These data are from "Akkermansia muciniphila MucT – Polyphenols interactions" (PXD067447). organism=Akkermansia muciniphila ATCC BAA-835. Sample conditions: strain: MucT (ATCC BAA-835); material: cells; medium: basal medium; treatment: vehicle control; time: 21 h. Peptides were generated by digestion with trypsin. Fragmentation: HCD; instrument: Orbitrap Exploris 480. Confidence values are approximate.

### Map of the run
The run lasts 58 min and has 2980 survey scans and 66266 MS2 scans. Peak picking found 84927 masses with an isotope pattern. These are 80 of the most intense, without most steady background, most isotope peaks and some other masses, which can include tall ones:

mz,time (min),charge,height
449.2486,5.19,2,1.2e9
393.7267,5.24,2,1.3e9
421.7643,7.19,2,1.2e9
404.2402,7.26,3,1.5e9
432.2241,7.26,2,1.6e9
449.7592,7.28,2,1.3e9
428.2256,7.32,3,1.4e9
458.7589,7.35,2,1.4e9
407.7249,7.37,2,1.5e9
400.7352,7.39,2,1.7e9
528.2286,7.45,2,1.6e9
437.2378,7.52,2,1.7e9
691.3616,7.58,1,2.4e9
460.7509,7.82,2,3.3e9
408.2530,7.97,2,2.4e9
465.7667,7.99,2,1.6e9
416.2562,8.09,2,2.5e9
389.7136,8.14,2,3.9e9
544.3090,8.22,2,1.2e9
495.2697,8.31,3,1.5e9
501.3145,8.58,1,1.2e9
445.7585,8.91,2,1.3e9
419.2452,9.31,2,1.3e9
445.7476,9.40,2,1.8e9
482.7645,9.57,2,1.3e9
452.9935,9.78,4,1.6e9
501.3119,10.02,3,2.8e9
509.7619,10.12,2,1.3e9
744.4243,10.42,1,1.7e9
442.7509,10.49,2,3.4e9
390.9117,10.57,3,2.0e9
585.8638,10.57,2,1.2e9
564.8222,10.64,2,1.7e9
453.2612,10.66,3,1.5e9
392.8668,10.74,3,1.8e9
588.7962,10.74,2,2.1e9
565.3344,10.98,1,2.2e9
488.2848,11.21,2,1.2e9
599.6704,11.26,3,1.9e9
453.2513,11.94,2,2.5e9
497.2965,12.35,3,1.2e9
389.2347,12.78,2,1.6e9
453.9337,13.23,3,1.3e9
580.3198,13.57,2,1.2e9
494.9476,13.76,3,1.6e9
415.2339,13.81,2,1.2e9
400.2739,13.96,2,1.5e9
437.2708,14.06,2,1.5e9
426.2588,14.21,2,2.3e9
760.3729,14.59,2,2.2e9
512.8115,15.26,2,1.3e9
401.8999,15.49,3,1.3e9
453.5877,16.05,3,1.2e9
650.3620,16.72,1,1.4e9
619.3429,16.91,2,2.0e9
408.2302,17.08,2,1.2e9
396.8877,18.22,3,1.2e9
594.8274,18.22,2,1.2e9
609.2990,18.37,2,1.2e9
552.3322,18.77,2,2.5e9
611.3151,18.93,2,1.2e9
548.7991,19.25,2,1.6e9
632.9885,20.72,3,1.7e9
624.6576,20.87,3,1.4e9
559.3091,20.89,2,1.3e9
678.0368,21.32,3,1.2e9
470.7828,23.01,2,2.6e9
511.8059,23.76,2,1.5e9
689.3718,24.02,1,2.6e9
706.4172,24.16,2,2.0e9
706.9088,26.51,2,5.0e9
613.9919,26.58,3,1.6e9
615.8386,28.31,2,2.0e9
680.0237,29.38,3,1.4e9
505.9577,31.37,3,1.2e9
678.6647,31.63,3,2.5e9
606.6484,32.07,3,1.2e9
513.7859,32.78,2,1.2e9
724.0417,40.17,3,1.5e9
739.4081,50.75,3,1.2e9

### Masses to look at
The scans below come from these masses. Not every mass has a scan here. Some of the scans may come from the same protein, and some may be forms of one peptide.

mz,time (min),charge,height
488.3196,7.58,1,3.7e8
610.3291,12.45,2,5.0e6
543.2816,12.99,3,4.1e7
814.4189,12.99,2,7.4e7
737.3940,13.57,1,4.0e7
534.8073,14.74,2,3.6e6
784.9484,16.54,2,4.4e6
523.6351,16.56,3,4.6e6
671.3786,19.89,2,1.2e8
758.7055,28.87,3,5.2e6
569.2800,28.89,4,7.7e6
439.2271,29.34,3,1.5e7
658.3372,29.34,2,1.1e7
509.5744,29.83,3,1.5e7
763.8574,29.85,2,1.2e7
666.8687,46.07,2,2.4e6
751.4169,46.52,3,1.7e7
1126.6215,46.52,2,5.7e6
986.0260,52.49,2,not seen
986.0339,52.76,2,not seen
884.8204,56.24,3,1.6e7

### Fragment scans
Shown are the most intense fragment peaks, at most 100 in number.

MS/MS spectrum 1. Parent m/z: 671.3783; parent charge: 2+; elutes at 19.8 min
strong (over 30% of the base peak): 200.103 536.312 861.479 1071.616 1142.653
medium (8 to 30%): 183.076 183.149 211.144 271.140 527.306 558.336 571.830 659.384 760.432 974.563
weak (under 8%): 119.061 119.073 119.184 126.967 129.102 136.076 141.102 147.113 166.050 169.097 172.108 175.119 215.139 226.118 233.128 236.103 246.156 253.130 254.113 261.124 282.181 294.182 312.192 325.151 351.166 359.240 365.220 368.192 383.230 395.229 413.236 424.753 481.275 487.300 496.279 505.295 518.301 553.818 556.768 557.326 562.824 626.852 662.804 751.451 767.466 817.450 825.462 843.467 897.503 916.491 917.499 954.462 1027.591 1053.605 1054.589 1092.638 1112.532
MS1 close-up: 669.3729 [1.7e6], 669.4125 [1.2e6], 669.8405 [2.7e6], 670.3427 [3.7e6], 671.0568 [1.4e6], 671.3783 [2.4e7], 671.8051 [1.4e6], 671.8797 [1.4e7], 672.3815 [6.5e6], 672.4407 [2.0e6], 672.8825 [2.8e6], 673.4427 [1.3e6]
Likeliest peptide: AQAPITTTAQLAR 99%
Source protein: Ribosomal RNA small subunit methyltransferase H (rsmH, B2UPL0)
Interpreted peaks:
141.102 → internal AP-28
169.097 → internal AP
172.108 → a2
175.119 → y1
183.076 → b2-17
183.149 → internal PI-28
200.103 → b2
211.144 → internal PI
215.139 → internal IT
246.156 → y2
253.130 → b3-18
254.113 → b3-17
271.140 → b3
282.181 → internal API
294.182 → internal PIT-18
312.192 → internal PIT
351.166 → b4-17
359.240 → y3
368.192 → b4
383.230 → internal APIT
481.275 → b5
487.300 → y4
527.306 → y10-18^2
536.312 → y10^2
558.336 → y5
562.824 → y11-18^2
571.830 → y11^2
626.852 → y12-18^2
659.384 → y6
760.432 → y7
843.467 → y8-18
861.479 → y8
974.563 → y9
1053.605 → y10-18
1054.589 → y10-17
1071.616 → y10
1142.653 → y11

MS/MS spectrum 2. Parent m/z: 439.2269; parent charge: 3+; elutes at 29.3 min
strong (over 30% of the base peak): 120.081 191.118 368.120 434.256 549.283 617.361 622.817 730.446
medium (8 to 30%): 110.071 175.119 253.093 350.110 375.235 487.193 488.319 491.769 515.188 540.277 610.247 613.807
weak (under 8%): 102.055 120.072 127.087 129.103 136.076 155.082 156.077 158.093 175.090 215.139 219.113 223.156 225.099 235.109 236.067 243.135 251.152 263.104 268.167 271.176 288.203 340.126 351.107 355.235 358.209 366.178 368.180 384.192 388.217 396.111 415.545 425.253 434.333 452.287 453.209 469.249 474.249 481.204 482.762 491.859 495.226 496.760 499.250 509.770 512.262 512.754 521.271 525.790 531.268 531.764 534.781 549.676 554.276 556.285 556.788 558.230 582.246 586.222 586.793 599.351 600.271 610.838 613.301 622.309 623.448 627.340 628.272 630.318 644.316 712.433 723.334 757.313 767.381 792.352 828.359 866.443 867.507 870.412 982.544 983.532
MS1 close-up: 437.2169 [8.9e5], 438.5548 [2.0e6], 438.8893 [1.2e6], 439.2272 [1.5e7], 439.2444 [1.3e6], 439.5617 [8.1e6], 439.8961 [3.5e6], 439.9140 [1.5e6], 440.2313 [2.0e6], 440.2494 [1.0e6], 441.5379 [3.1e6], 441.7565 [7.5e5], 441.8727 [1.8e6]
Likeliest peptide: AFDDHIELSLR 99%
Source protein: Ribosomal RNA small subunit methyltransferase H (rsmH, B2UPL0)
Interpreted peaks:
102.055 → imm E
110.071 → imm H
120.081 → imm F
158.093 → y1-17
175.119 → y1
191.118 → a2
215.139 → internal IE-28
219.113 → b2
223.156 → internal HI-28
225.099 → internal DH-28
235.109 → internal FD-28
243.135 → internal IE
251.152 → internal HI
253.093 → internal DH
263.104 → internal FD
271.176 → y2-17
288.203 → y2
358.209 → y3-17
366.178 → internal DHI
368.120 → internal DDH
375.235 → y3
415.545 → y10^3
425.253 → y7-18^2
434.256 → y7^2
481.204 → internal DDHI
482.762 → y8-18^2
488.319 → y4
491.769 → y8^2
515.188 → internal FDDH
540.277 → y9-18^2
549.283 → y9^2
558.230 → a5
586.222 → b5
599.351 → y5-18
613.807 → y10-18^2
617.361 → y5
622.817 → y10^2
712.433 → y6-18
730.446 → y6
828.359 → b7
867.507 → y7

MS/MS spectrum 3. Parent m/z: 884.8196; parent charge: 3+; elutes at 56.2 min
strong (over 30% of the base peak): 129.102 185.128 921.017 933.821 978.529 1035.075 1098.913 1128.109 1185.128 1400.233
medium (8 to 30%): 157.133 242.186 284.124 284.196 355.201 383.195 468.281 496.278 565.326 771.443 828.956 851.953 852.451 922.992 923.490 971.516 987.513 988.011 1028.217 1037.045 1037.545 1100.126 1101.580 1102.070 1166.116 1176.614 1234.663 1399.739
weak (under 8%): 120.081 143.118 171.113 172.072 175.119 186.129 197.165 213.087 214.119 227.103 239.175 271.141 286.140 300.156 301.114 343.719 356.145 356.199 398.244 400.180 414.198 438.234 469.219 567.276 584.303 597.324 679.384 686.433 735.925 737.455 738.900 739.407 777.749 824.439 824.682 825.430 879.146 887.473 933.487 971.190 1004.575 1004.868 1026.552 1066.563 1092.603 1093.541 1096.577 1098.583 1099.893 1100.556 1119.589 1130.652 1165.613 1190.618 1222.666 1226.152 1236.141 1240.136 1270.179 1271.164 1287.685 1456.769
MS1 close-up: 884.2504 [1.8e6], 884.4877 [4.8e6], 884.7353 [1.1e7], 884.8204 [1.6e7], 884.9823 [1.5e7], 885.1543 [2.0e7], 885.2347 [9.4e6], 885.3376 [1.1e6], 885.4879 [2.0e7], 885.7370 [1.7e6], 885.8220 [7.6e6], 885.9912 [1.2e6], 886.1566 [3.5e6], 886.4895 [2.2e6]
Likeliest peptide: IAVNGELDALDALLDSSVRLLGQGGR 99%
Source protein: Ribosomal RNA small subunit methyltransferase H (rsmH, B2UPL0)
Interpreted peaks:
157.133 → a2
175.119 → y1
185.128 → b2
271.141 → internal VNG
284.196 → b3
300.156 → internal GEL
301.114 → internal NGE
398.244 → b4
400.180 → internal VNGE
414.198 → internal NGEL
438.234 → b5-17
565.326 → y11^2
567.276 → b6-17
584.303 → b6
679.384 → y13^2
735.925 → y14^2
771.443 → y15^2
828.956 → y16^2
879.146 → prec-17^3
921.017 → y18^2
978.529 → y19^2
1026.552 → y20-17^2
1035.075 → y20^2
1119.589 → y22-17^2
1128.109 → y22^2
1176.614 → y23-17^2
1185.128 → y23^2
1226.152 → y24-17^2
1234.663 → y24^2
1270.179 → y25^2

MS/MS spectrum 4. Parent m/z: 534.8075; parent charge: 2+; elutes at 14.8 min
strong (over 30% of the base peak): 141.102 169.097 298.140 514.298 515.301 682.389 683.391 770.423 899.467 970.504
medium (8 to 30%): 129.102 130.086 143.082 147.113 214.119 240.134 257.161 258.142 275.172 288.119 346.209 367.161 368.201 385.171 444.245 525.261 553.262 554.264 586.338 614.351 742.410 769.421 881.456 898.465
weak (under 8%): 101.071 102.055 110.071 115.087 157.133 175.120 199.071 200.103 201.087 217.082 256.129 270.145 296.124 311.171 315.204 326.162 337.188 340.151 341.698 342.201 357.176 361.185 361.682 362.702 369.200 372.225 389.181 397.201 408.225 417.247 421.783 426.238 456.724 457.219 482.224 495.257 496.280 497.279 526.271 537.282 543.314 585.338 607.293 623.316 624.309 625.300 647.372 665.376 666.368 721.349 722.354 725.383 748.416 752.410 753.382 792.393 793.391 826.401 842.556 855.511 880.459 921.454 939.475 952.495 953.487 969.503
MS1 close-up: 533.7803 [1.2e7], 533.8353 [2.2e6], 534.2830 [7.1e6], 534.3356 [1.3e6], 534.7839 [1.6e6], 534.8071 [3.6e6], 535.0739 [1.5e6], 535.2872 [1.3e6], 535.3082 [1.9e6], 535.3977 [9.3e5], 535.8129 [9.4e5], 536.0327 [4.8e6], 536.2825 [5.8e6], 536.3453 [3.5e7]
Likeliest peptide: AAALQAVPAEK 90%
Source protein: Uncharacterized protein (Amuc_1478, B2UL27)
Interpreted peaks:
101.071 → imm Q
102.055 → imm E
115.087 → a2
129.102 → y1-18
130.086 → y1-17
143.082 → b2
147.113 → y1
214.119 → b3
258.142 → y2-18
362.702 → y7-18^2
426.238 → y4-18
444.245 → y4
543.314 → y5
614.351 → y6
725.383 → y7-17
742.410 → y7

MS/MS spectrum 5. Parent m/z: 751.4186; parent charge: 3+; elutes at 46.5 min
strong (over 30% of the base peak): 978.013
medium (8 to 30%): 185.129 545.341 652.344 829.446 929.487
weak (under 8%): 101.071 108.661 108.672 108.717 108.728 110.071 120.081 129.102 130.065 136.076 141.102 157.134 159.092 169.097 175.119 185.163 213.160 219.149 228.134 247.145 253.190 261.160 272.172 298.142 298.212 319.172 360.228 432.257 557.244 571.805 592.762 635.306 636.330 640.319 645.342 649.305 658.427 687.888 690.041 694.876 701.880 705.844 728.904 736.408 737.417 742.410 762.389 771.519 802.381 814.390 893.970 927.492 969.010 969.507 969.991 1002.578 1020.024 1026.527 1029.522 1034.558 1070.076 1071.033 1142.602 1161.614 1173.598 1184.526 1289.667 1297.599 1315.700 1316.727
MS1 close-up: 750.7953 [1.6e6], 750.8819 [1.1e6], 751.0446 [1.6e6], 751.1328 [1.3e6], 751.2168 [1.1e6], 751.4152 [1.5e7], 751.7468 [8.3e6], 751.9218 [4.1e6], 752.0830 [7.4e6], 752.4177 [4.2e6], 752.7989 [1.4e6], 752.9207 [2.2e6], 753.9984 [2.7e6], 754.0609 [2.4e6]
Likeliest peptide: IAIPAEWRPSEGCALLLLSGR 90%
Source protein: Transcriptional regulator MraZ (mraZ, B2UPK9)
Interpreted peaks:
141.102 → internal PA-28
157.134 → a2
159.092 → imm W
169.097 → internal PA
175.119 → y1
185.129 → b2
298.142 → internal PAE
298.212 → b3
319.172 → y3
432.257 → y4
545.341 → y5
640.319 → internal PAEWR
645.342 → b12-18^2
652.344 → y18^3
658.427 → y6
690.041 → y19^3
705.844 → b13^2
736.408 → y14^2
829.446 → y15^2
893.970 → y16^2
929.487 → y17^2
969.010 → y18-18^2
969.507 → y18-17^2
978.013 → y18^2
1002.578 → y10
1070.076 → y20^2
1289.667 → b12-18
1315.700 → y13

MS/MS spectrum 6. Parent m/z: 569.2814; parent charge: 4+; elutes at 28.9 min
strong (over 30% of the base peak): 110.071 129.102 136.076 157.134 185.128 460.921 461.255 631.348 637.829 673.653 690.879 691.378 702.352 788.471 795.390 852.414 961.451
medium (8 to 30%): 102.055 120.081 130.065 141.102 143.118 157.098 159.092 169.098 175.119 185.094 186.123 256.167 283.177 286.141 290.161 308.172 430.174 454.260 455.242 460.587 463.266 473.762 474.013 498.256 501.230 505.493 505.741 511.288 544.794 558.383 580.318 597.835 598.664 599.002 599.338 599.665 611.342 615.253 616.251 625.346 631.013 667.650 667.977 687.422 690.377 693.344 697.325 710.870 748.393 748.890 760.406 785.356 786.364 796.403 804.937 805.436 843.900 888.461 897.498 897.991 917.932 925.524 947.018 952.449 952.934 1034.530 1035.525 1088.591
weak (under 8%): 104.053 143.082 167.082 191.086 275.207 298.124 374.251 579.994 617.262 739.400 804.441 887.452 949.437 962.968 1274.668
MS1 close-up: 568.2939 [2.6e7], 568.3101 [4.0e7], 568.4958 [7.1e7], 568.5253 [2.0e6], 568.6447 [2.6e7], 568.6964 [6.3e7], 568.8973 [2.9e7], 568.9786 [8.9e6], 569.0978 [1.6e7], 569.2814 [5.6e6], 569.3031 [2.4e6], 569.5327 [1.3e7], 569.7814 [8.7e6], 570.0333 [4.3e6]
Likeliest peptide: ALAPSMNWEDAYHTEALKAR 99%
Source protein: Ribosomal RNA small subunit methyltransferase H (rsmH, B2UPL0)
Interpreted peaks:
102.055 → imm E
104.053 → imm M
110.071 → imm H
136.076 → imm Y
141.102 → internal AP-28
157.098 → internal PS-28
157.134 → a2
159.092 → imm W
167.082 → internal PS-18
169.098 → internal AP
175.119 → y1
185.094 → internal PS
185.128 → b2
256.167 → b3
374.251 → y3
430.174 → internal NWE
454.260 → y8-18^2
463.266 → y8^2
505.493 → y17^4
505.741 → y17^4 M+1
544.794 → y9^2
558.383 → y5
580.318 → y10^2
637.829 → y11^2
673.653 → y17^3
687.422 → y6
693.344 → y12-18^2
697.325 → y18^3
702.352 → y12^2
785.356 → b14-18^2
788.471 → y7
795.390 → y13^2
843.900 → y14-17^2
852.414 → y14^2
917.932 → y15^2
925.524 → y8
952.449 → y16-18^2
952.934 → y16-17^2
961.451 → y16^2
1088.591 → y9
1274.668 → y11
Likely interfering peptide: GLHFNTDYPGKLDHRFVTQLHRW [z=5] - b3 308.172, b4 455.242, y3 498.256, y4 611.342, y5 739.400

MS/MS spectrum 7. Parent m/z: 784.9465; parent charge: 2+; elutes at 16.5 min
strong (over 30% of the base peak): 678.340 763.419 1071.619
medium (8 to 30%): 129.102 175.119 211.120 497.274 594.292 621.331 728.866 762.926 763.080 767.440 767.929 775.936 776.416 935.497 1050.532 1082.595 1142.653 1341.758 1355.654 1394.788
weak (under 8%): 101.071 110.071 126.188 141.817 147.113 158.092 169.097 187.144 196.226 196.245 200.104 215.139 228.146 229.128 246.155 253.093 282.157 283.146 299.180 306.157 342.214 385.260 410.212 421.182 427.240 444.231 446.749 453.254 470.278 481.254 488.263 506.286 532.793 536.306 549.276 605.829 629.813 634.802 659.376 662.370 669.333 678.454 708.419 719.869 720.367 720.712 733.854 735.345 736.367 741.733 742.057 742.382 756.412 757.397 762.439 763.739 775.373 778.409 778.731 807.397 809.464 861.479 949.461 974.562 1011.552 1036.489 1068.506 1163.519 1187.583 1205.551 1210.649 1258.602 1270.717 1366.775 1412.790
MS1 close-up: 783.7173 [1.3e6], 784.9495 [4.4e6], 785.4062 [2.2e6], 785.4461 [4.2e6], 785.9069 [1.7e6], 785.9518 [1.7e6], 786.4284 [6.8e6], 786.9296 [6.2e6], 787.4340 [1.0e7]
Compared with scan 1, this peptide measures about 227.14 Da heavier. Recurring here: scan 1's y1, y2, y6, y8, y9, y10, y10^2 and y11. Moved by the same mass: scan 1's b2 to 427.240 (b4 here), b5 to 708.419 (b7 here).
Likeliest peptide: ARAQAPITTTAQLAR 99%
Source protein: Ribosomal RNA small subunit methyltransferase H (rsmH, B2UPL0)
Interpreted peaks:
101.071 → imm Q
158.092 → y1-17
175.119 → y1
211.120 → b2-17
228.146 → b2
229.128 → y2-17
246.155 → y2
282.157 → b3-17
299.180 → b3
342.214 → y3-17
410.212 → b4-17
427.240 → b4
446.749 → b9-18^2
470.278 → y4-17
481.254 → b5-17
497.274 → b10-18^2
506.286 → b10^2
532.793 → b11-18^2
536.306 → y10^2
605.829 → b12^2
659.376 → y6
662.370 → b13^2
708.419 → b7
775.936 → prec-18^2
809.464 → b8
861.479 → y8
974.562 → y9
1011.552 → b10
1071.619 → y10
1082.595 → b11
1142.653 → y11
1210.649 → b12
1270.717 → y12
1341.758 → y13
1366.775 → a14
1394.788 → b14
Likely interfering peptide: ITPAHDKADFEIGR [z=2] - b2 215.139, y5 621.331, y6 736.367, y7 807.397, y8 935.497, y10 1187.583

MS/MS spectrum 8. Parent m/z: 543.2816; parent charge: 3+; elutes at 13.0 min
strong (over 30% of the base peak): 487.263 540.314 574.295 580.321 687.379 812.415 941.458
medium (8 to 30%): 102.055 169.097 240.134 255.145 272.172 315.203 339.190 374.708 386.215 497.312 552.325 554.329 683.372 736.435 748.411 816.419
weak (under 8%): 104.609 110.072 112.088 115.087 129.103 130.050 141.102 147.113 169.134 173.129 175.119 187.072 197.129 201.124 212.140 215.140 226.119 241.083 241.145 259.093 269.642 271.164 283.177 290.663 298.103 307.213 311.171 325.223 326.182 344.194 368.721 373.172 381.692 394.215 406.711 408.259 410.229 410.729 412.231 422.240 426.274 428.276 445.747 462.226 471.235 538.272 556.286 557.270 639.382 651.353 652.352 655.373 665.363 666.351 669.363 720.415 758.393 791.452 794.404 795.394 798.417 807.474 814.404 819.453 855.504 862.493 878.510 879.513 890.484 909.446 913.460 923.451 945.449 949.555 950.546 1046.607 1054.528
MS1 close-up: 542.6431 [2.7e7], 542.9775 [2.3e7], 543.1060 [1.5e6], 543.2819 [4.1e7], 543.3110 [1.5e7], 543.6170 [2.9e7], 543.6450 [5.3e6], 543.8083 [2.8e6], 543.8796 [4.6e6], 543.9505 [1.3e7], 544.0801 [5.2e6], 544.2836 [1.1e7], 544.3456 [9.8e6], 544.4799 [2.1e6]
Likeliest peptide: KPVTAGEEELSTNPR 99%
Source protein: Ribosomal RNA small subunit methyltransferase H (rsmH, B2UPL0)
Interpreted peaks:
102.055 → imm E
112.088 → imm R-17
169.134 → internal PV-28
173.129 → internal VT-28
175.119 → y1
187.072 → internal GE
197.129 → internal PV
201.124 → internal VT
241.083 → internal EE-18
255.145 → y2-17
259.093 → internal EE
272.172 → y2
307.213 → b3-18
325.223 → b3
344.194 → y6^2
386.215 → y3
406.711 → b8^2
408.259 → b4-18
426.274 → b4
462.226 → b9-18^2
471.235 → b9^2
487.263 → y4
497.312 → b5
554.329 → b6
556.286 → y5-18
557.270 → y5-17
574.295 → y5
655.373 → a7
665.363 → b7-18
666.351 → b7-17
669.363 → y6-18
683.372 → b7
687.379 → y6
794.404 → b8-18
795.394 → b8-17
798.417 → y7-18
812.415 → b8
816.419 → y7
913.460 → a9
923.451 → b9-18
941.458 → b9
Likely interfering peptide: RAPSPAPAAAPVPQPAK [z=3] - y1 147.113, y3 315.203, b4 412.231, y5 540.314, b6 580.321, y6 639.382, y7 736.435, b8 748.411, y8 807.474, b9 819.453, y9 878.510, b10 890.484, y11 1046.607

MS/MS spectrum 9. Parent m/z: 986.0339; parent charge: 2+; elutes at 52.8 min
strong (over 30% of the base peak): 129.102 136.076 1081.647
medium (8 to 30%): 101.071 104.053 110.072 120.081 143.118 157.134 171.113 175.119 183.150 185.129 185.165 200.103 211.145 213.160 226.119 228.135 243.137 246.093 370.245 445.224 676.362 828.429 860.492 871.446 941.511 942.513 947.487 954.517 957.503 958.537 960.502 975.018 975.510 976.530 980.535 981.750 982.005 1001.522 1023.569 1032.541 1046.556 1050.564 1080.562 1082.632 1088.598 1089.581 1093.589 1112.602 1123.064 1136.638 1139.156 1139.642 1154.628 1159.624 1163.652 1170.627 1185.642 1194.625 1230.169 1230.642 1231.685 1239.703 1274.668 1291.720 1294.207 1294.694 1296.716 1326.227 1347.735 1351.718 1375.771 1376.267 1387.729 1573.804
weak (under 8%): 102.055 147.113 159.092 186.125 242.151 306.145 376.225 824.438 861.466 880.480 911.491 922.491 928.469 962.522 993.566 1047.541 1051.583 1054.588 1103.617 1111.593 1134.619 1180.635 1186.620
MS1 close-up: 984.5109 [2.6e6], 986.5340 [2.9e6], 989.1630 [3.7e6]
Likeliest peptide: IAVNGELDALDALLDSSVR 90%
Source protein: Ribosomal RNA small subunit methyltransferase H (rsmH, B2UPL0)
Interpreted peaks:
102.055 → imm E
157.134 → a2
175.119 → y1
185.129 → b2
676.362 → y6
860.492 → y8
957.503 → y9-18
975.510 → y9
1088.598 → y10
1159.624 → y11
1274.668 → y12
1387.729 → y13
1573.804 → y15

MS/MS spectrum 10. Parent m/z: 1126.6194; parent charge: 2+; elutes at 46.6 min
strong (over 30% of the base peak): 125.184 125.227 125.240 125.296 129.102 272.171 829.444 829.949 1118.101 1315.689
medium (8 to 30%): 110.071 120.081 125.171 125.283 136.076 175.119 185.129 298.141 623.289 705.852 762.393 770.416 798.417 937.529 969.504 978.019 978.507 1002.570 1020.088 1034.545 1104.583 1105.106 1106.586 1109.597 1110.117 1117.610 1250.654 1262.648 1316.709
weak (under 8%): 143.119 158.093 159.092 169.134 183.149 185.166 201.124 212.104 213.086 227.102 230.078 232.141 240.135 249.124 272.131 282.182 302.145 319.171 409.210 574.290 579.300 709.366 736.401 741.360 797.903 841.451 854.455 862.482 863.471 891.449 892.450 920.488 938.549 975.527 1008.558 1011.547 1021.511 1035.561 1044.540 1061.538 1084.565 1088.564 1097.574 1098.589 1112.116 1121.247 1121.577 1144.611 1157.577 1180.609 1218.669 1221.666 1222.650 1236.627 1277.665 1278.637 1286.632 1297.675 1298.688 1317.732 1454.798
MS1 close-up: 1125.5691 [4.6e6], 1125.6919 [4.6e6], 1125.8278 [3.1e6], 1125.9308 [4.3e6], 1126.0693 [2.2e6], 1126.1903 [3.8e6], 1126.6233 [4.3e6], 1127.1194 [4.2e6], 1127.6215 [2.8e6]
The same neutral mass as scan 5, in a different charge state and at about the same time. The peaks in common include scan 5's b13^2, y1, y3, y10, y13, y14^2, y15^2 and y18^2.
Likeliest peptide: IAIPAEWRPSEGCALLLLSGR 99%
Source protein: Transcriptional regulator MraZ (mraZ, B2UPK9)
Interpreted peaks:
158.093 → y1-17
159.092 → imm W
175.119 → y1
185.129 → b2
232.141 → y2
282.182 → internal AIP
298.141 → internal PAE
302.145 → y3-17
319.171 → y3
705.852 → b13^2
736.401 → y14^2
741.360 → b14^2
797.903 → b15^2
829.444 → y15^2
829.949 → y15^2 M+1
854.455 → b16^2
920.488 → b8-17
937.529 → b8
969.504 → y18-17^2
978.019 → y18^2
1002.570 → y10
1034.545 → y19^2
1104.583 → b10-17
1117.610 → prec-18^2
1118.101 → prec-17^2
1218.669 → y12
1250.654 → b11
1297.675 → y13-18
1298.688 → y13-17
1315.689 → y13
1454.798 → y14-17

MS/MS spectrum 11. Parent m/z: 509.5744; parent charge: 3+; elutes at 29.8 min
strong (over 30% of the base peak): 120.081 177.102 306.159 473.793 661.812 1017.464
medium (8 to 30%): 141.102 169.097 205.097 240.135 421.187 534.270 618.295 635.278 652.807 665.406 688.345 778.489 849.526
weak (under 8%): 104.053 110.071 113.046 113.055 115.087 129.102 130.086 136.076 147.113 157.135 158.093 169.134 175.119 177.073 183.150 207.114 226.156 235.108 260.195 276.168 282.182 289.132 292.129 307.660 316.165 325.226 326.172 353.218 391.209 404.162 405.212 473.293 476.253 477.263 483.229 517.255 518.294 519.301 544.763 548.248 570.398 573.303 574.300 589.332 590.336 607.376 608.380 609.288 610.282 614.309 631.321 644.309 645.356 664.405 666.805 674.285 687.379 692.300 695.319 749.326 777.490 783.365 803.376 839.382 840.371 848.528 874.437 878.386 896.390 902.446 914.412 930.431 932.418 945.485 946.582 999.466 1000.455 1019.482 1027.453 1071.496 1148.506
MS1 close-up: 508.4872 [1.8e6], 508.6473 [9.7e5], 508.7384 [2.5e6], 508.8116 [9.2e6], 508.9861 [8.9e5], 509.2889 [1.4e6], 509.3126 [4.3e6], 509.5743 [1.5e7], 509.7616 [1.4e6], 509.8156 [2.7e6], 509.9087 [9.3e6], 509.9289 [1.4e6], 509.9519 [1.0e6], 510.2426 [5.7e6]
Likeliest peptide: GFSFREDGPLDMR 99%
Source protein: Ribosomal RNA small subunit methyltransferase H (rsmH, B2UPL0)
Interpreted peaks:
104.053 → imm M
120.081 → imm F
158.093 → y1-17
175.119 → y1
177.102 → a2
205.097 → b2
207.114 → internal FS-28
235.108 → internal FS
289.132 → y2-17
292.129 → b3
306.159 → y2
316.165 → y5^2
326.172 → internal PLD
391.209 → internal SFR
404.162 → y3-17
421.187 → y3
534.270 → y4
544.763 → y9^2
548.248 → internal FRED
609.288 → y10-18^2
618.295 → y10^2
631.321 → y5
652.807 → y11-18^2
661.812 → y11^2
688.345 → y6
803.376 → y7
878.386 → b8-18
896.390 → b8
914.412 → y8-18
932.418 → y8
1071.496 → y9-17
Likely interfering peptide: APALGYAILK [z=2] - y1 147.113, b2 169.097, b3 240.135, y2 260.195, b4 353.218, b6 573.303, y6 664.405, y7 777.490, y8 848.528

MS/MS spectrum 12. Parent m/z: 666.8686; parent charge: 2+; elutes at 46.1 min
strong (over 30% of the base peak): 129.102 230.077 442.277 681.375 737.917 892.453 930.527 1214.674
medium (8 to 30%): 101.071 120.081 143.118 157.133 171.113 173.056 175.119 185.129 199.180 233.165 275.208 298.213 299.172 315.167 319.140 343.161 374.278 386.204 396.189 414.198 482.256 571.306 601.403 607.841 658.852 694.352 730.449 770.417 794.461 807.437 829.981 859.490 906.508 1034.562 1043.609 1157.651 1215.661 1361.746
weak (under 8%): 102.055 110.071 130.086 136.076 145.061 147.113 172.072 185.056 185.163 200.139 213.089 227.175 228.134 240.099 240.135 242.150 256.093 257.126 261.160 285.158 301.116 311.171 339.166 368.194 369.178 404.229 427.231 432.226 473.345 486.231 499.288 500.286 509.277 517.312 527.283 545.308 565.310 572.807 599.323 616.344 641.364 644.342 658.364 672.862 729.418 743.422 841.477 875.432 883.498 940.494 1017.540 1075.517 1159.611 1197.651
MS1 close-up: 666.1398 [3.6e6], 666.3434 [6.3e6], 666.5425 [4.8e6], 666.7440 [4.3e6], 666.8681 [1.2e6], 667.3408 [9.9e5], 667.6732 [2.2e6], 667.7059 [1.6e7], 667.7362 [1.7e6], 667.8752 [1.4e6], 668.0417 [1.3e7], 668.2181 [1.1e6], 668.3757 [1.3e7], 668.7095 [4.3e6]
Likeliest peptide: GLQQVIENYLR 90%
Source protein: Transcriptional regulator, BadM/Rrf2 family (Amuc_2012, B2UP51)
Interpreted peaks:
101.071 → imm Q
102.055 → imm E
136.076 → imm Y
143.118 → a2
171.113 → b2
175.119 → y1
299.172 → b3
339.166 → y5-17^2
427.231 → b4
509.277 → b5-17
565.310 → y4
572.807 → y9-18^2
694.352 → y5
807.437 → y6
906.508 → y7
1017.540 → y8-17
1034.562 → y8
Likely interfering peptide: DGGLAILFGNLAEEGAVVKK [z=3] - y1 147.113, b2 173.056, b3 230.077, y2 275.208, b4 343.161, y3 374.278, b5 414.198, y4 473.345, b6 527.283, y6 601.403, y7 730.449, y8 859.490, y9 930.527, y10 1043.609, y11 1157.651, y12 1214.674, y13 1361.746

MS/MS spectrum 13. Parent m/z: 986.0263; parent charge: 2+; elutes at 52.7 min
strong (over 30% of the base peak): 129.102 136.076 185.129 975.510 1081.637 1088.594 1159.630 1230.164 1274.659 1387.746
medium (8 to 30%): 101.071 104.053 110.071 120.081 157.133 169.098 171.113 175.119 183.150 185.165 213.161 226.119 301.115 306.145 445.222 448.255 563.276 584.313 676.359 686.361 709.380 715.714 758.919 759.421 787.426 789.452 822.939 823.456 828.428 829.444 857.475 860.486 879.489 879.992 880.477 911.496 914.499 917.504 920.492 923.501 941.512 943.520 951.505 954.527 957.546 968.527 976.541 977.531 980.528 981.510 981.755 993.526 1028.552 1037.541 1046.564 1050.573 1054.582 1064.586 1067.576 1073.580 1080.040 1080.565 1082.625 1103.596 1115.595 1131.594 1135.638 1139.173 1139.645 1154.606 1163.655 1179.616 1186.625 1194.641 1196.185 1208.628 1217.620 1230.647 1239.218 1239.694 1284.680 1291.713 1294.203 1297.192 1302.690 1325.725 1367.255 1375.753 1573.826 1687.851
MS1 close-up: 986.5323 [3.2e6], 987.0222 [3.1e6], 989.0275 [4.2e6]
The same precursor as scan 9 and at about the same time. Recurring here: that scan's y6, y8, y9, y10, y11, y12, y13 and y15.
Likeliest peptide: IAVNGELDALDALLDSSVR 99%
Source protein: Ribosomal RNA small subunit methyltransferase H (rsmH, B2UPL0)
Interpreted peaks:
157.133 → a2
175.119 → y1
185.129 → b2
301.115 → internal NGE
448.255 → y4
563.276 → y5
584.313 → b6
676.359 → y6
789.452 → y7
860.486 → y8
975.510 → y9
1088.594 → y10
1159.630 → y11
1274.659 → y12
1387.746 → y13
1573.826 → y15
1687.851 → y16

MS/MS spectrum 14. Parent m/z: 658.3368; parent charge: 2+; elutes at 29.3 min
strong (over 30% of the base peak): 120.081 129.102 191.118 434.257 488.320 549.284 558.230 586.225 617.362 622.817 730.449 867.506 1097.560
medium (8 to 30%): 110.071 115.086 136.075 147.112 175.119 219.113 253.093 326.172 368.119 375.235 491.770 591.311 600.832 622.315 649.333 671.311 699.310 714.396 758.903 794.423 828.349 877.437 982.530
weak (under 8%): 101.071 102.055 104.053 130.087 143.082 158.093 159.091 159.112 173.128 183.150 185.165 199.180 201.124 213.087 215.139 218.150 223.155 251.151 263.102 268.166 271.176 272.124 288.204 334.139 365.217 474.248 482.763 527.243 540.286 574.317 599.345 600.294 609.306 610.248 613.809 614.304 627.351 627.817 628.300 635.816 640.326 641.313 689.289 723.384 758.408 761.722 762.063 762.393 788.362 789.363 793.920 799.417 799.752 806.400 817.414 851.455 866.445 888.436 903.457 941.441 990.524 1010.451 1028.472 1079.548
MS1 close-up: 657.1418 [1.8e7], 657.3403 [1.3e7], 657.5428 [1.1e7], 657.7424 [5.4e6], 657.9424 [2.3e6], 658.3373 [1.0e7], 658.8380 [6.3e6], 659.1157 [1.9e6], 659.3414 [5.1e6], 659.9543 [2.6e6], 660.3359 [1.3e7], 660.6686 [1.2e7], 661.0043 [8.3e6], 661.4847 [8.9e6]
Same neutral mass as scan 2, at another charge and at about the same time. The peaks in common include scan 2's y4, y5, y6, y7, y7^2, y8^2, y9^2 and y10^2.
Likeliest peptide: AFDDHIELSLR 99%
Source protein: Ribosomal RNA small subunit methyltransferase H (rsmH, B2UPL0)
Interpreted peaks:
102.055 → imm E
110.071 → imm H
120.081 → imm F
158.093 → y1-17
173.128 → internal LS-28
175.119 → y1
191.118 → a2
201.124 → internal LS
219.113 → b2
223.155 → internal HI-28
251.151 → internal HI
253.093 → internal DH
263.102 → internal FD
271.176 → y2-17
288.204 → y2
334.139 → b3
368.119 → internal DDH
375.235 → y3
434.257 → y7^2
482.763 → y8-18^2
488.320 → y4
491.770 → y8^2
549.284 → y9^2
558.230 → a5
586.225 → b5
613.809 → y10-18^2
614.304 → y10-17^2
617.362 → y5
622.817 → y10^2
649.333 → prec-18^2
671.311 → a6
699.310 → b6
730.449 → y6
828.349 → b7
867.506 → y7
941.441 → b8
982.530 → y8
1010.451 → b9-18
1028.472 → b9
1079.548 → y9-18
1097.560 → y9

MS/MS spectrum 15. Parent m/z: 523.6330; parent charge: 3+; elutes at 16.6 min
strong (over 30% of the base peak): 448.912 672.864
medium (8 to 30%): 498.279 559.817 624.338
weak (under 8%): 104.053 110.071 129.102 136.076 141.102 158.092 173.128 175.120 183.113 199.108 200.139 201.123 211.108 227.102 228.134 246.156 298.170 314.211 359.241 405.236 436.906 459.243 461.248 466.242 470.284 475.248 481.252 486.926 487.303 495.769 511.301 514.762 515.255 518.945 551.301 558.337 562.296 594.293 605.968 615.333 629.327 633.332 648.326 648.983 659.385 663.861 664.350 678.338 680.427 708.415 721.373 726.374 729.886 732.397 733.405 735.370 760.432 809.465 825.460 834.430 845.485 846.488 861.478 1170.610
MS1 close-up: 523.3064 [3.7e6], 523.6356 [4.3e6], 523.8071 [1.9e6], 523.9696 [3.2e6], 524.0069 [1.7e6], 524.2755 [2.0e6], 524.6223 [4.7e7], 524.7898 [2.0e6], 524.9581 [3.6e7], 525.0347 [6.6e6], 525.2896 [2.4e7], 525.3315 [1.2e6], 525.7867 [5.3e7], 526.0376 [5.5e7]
Same neutral mass as scan 7, at another charge and at about the same time. Recurring here: scan 7's b7, b8, y1, y2, y6 and y8.
Likeliest peptide: ARAQAPITTTAQLAR 90%
Source protein: Ribosomal RNA small subunit methyltransferase H (rsmH, B2UPL0)
Interpreted peaks:
158.092 → y1-17
175.120 → y1
246.156 → y2
298.170 → b6^2
359.241 → y3
405.236 → b8^2
470.284 → a5
481.252 → b5-17
487.303 → y4
498.279 → b5
558.337 → y5
659.385 → y6
708.415 → b7
760.432 → y7
809.465 → b8
861.478 → y8
Likely interfering peptide: SIIVATGASAR [z=2] - b2 201.123, b3 314.211, y5 461.248, y6 562.296, y7 633.332, y8 732.397, y9 845.485

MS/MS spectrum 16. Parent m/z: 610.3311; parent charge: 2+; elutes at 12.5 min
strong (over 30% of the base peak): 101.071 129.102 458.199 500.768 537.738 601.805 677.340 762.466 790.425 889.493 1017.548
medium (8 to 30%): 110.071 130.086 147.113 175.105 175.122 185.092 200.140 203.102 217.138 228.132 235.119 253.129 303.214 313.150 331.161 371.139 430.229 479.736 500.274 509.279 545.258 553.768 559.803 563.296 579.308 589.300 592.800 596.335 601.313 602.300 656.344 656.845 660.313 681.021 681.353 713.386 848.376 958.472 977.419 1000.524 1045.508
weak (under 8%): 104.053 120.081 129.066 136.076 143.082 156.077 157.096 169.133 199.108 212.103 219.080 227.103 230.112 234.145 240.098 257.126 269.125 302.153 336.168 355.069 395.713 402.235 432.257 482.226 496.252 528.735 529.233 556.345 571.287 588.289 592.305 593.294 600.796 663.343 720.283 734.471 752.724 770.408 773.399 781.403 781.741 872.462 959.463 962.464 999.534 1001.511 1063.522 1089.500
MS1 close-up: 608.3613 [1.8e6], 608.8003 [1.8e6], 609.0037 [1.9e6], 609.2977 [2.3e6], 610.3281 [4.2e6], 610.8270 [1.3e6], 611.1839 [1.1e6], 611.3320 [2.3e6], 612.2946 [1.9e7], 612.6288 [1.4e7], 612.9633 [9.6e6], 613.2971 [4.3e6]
Likeliest peptide: TTQVINMEKR 99%
Source protein: Uncharacterized protein (Amuc_1478, B2UL27)
Interpreted peaks:
101.071 → imm Q
104.053 → imm M
175.105 → a2
185.092 → b2-18
200.140 → internal QV-28
203.102 → b2
212.103 → internal TQ-18
228.132 → internal QV
230.112 → internal TQ
303.214 → y2
313.150 → b3-18
331.161 → b3
395.713 → y6^2
402.235 → a4
430.229 → b4
432.257 → y3
500.274 → y8-18^2
500.768 → y8-17^2
509.279 → y8^2
559.803 → y9^2
563.296 → y4
660.313 → y5-17
677.340 → y5
773.399 → y6-17
790.425 → y6
872.462 → y7-17
889.493 → y7
999.534 → y8-18
1000.524 → y8-17
1017.548 → y8

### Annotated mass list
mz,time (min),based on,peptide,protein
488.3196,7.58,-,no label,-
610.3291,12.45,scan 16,TTQVINMEKR,Uncharacterized protein (B2UL27)
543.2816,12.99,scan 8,KPVTAGEEELSTNPR,rsmH
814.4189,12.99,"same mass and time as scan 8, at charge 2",KPVTAGEEELSTNPR,rsmH
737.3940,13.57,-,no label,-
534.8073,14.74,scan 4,AAALQAVPAEK,Uncharacterized protein (B2UL27)
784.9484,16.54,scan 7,ARAQAPITTTAQLAR,rsmH
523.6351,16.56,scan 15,ARAQAPITTTAQLAR,rsmH
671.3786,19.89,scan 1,AQAPITTTAQLAR,rsmH
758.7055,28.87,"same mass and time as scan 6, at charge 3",ALAPSMNWEDAYHTEALKAR,rsmH
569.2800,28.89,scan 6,ALAPSMNWEDAYHTEALKAR,rsmH
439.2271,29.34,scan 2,AFDDHIELSLR,rsmH
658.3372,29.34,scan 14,AFDDHIELSLR,rsmH
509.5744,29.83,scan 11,GFSFREDGPLDMR,rsmH
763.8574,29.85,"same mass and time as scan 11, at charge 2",GFSFREDGPLDMR,rsmH
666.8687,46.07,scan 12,GLQQVIENYLR,"Transcriptional regulator, BadM/Rrf2 family (B2UP51)"
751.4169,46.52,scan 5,IAIPAEWRPSEGCALLLLSGR,mraZ
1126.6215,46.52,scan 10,IAIPAEWRPSEGCALLLLSGR,mraZ
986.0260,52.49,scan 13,IAVNGELDALDALLDSSVR,rsmH
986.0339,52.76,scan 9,IAVNGELDALDALLDSSVR,rsmH
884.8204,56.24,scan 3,IAVNGELDALDALLDSSVRLLGQGGR,rsmH

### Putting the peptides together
- Scans 1, 2, 3, 6, 7, 8, 9, 11, 13, 14 and 15: 8 peptides of Ribosomal RNA small subunit methyltransferase H (rsmH, B2UPL0). These scans cover residues 96-106, 164-183, 326-338, 382-396, 420-445 and 493-507 of its 520 residues.
- Scans 4 and 16: 2 peptides of Uncharacterized protein (Amuc_1478, B2UL27). These scans cover residues 44-64 of its 86 residues.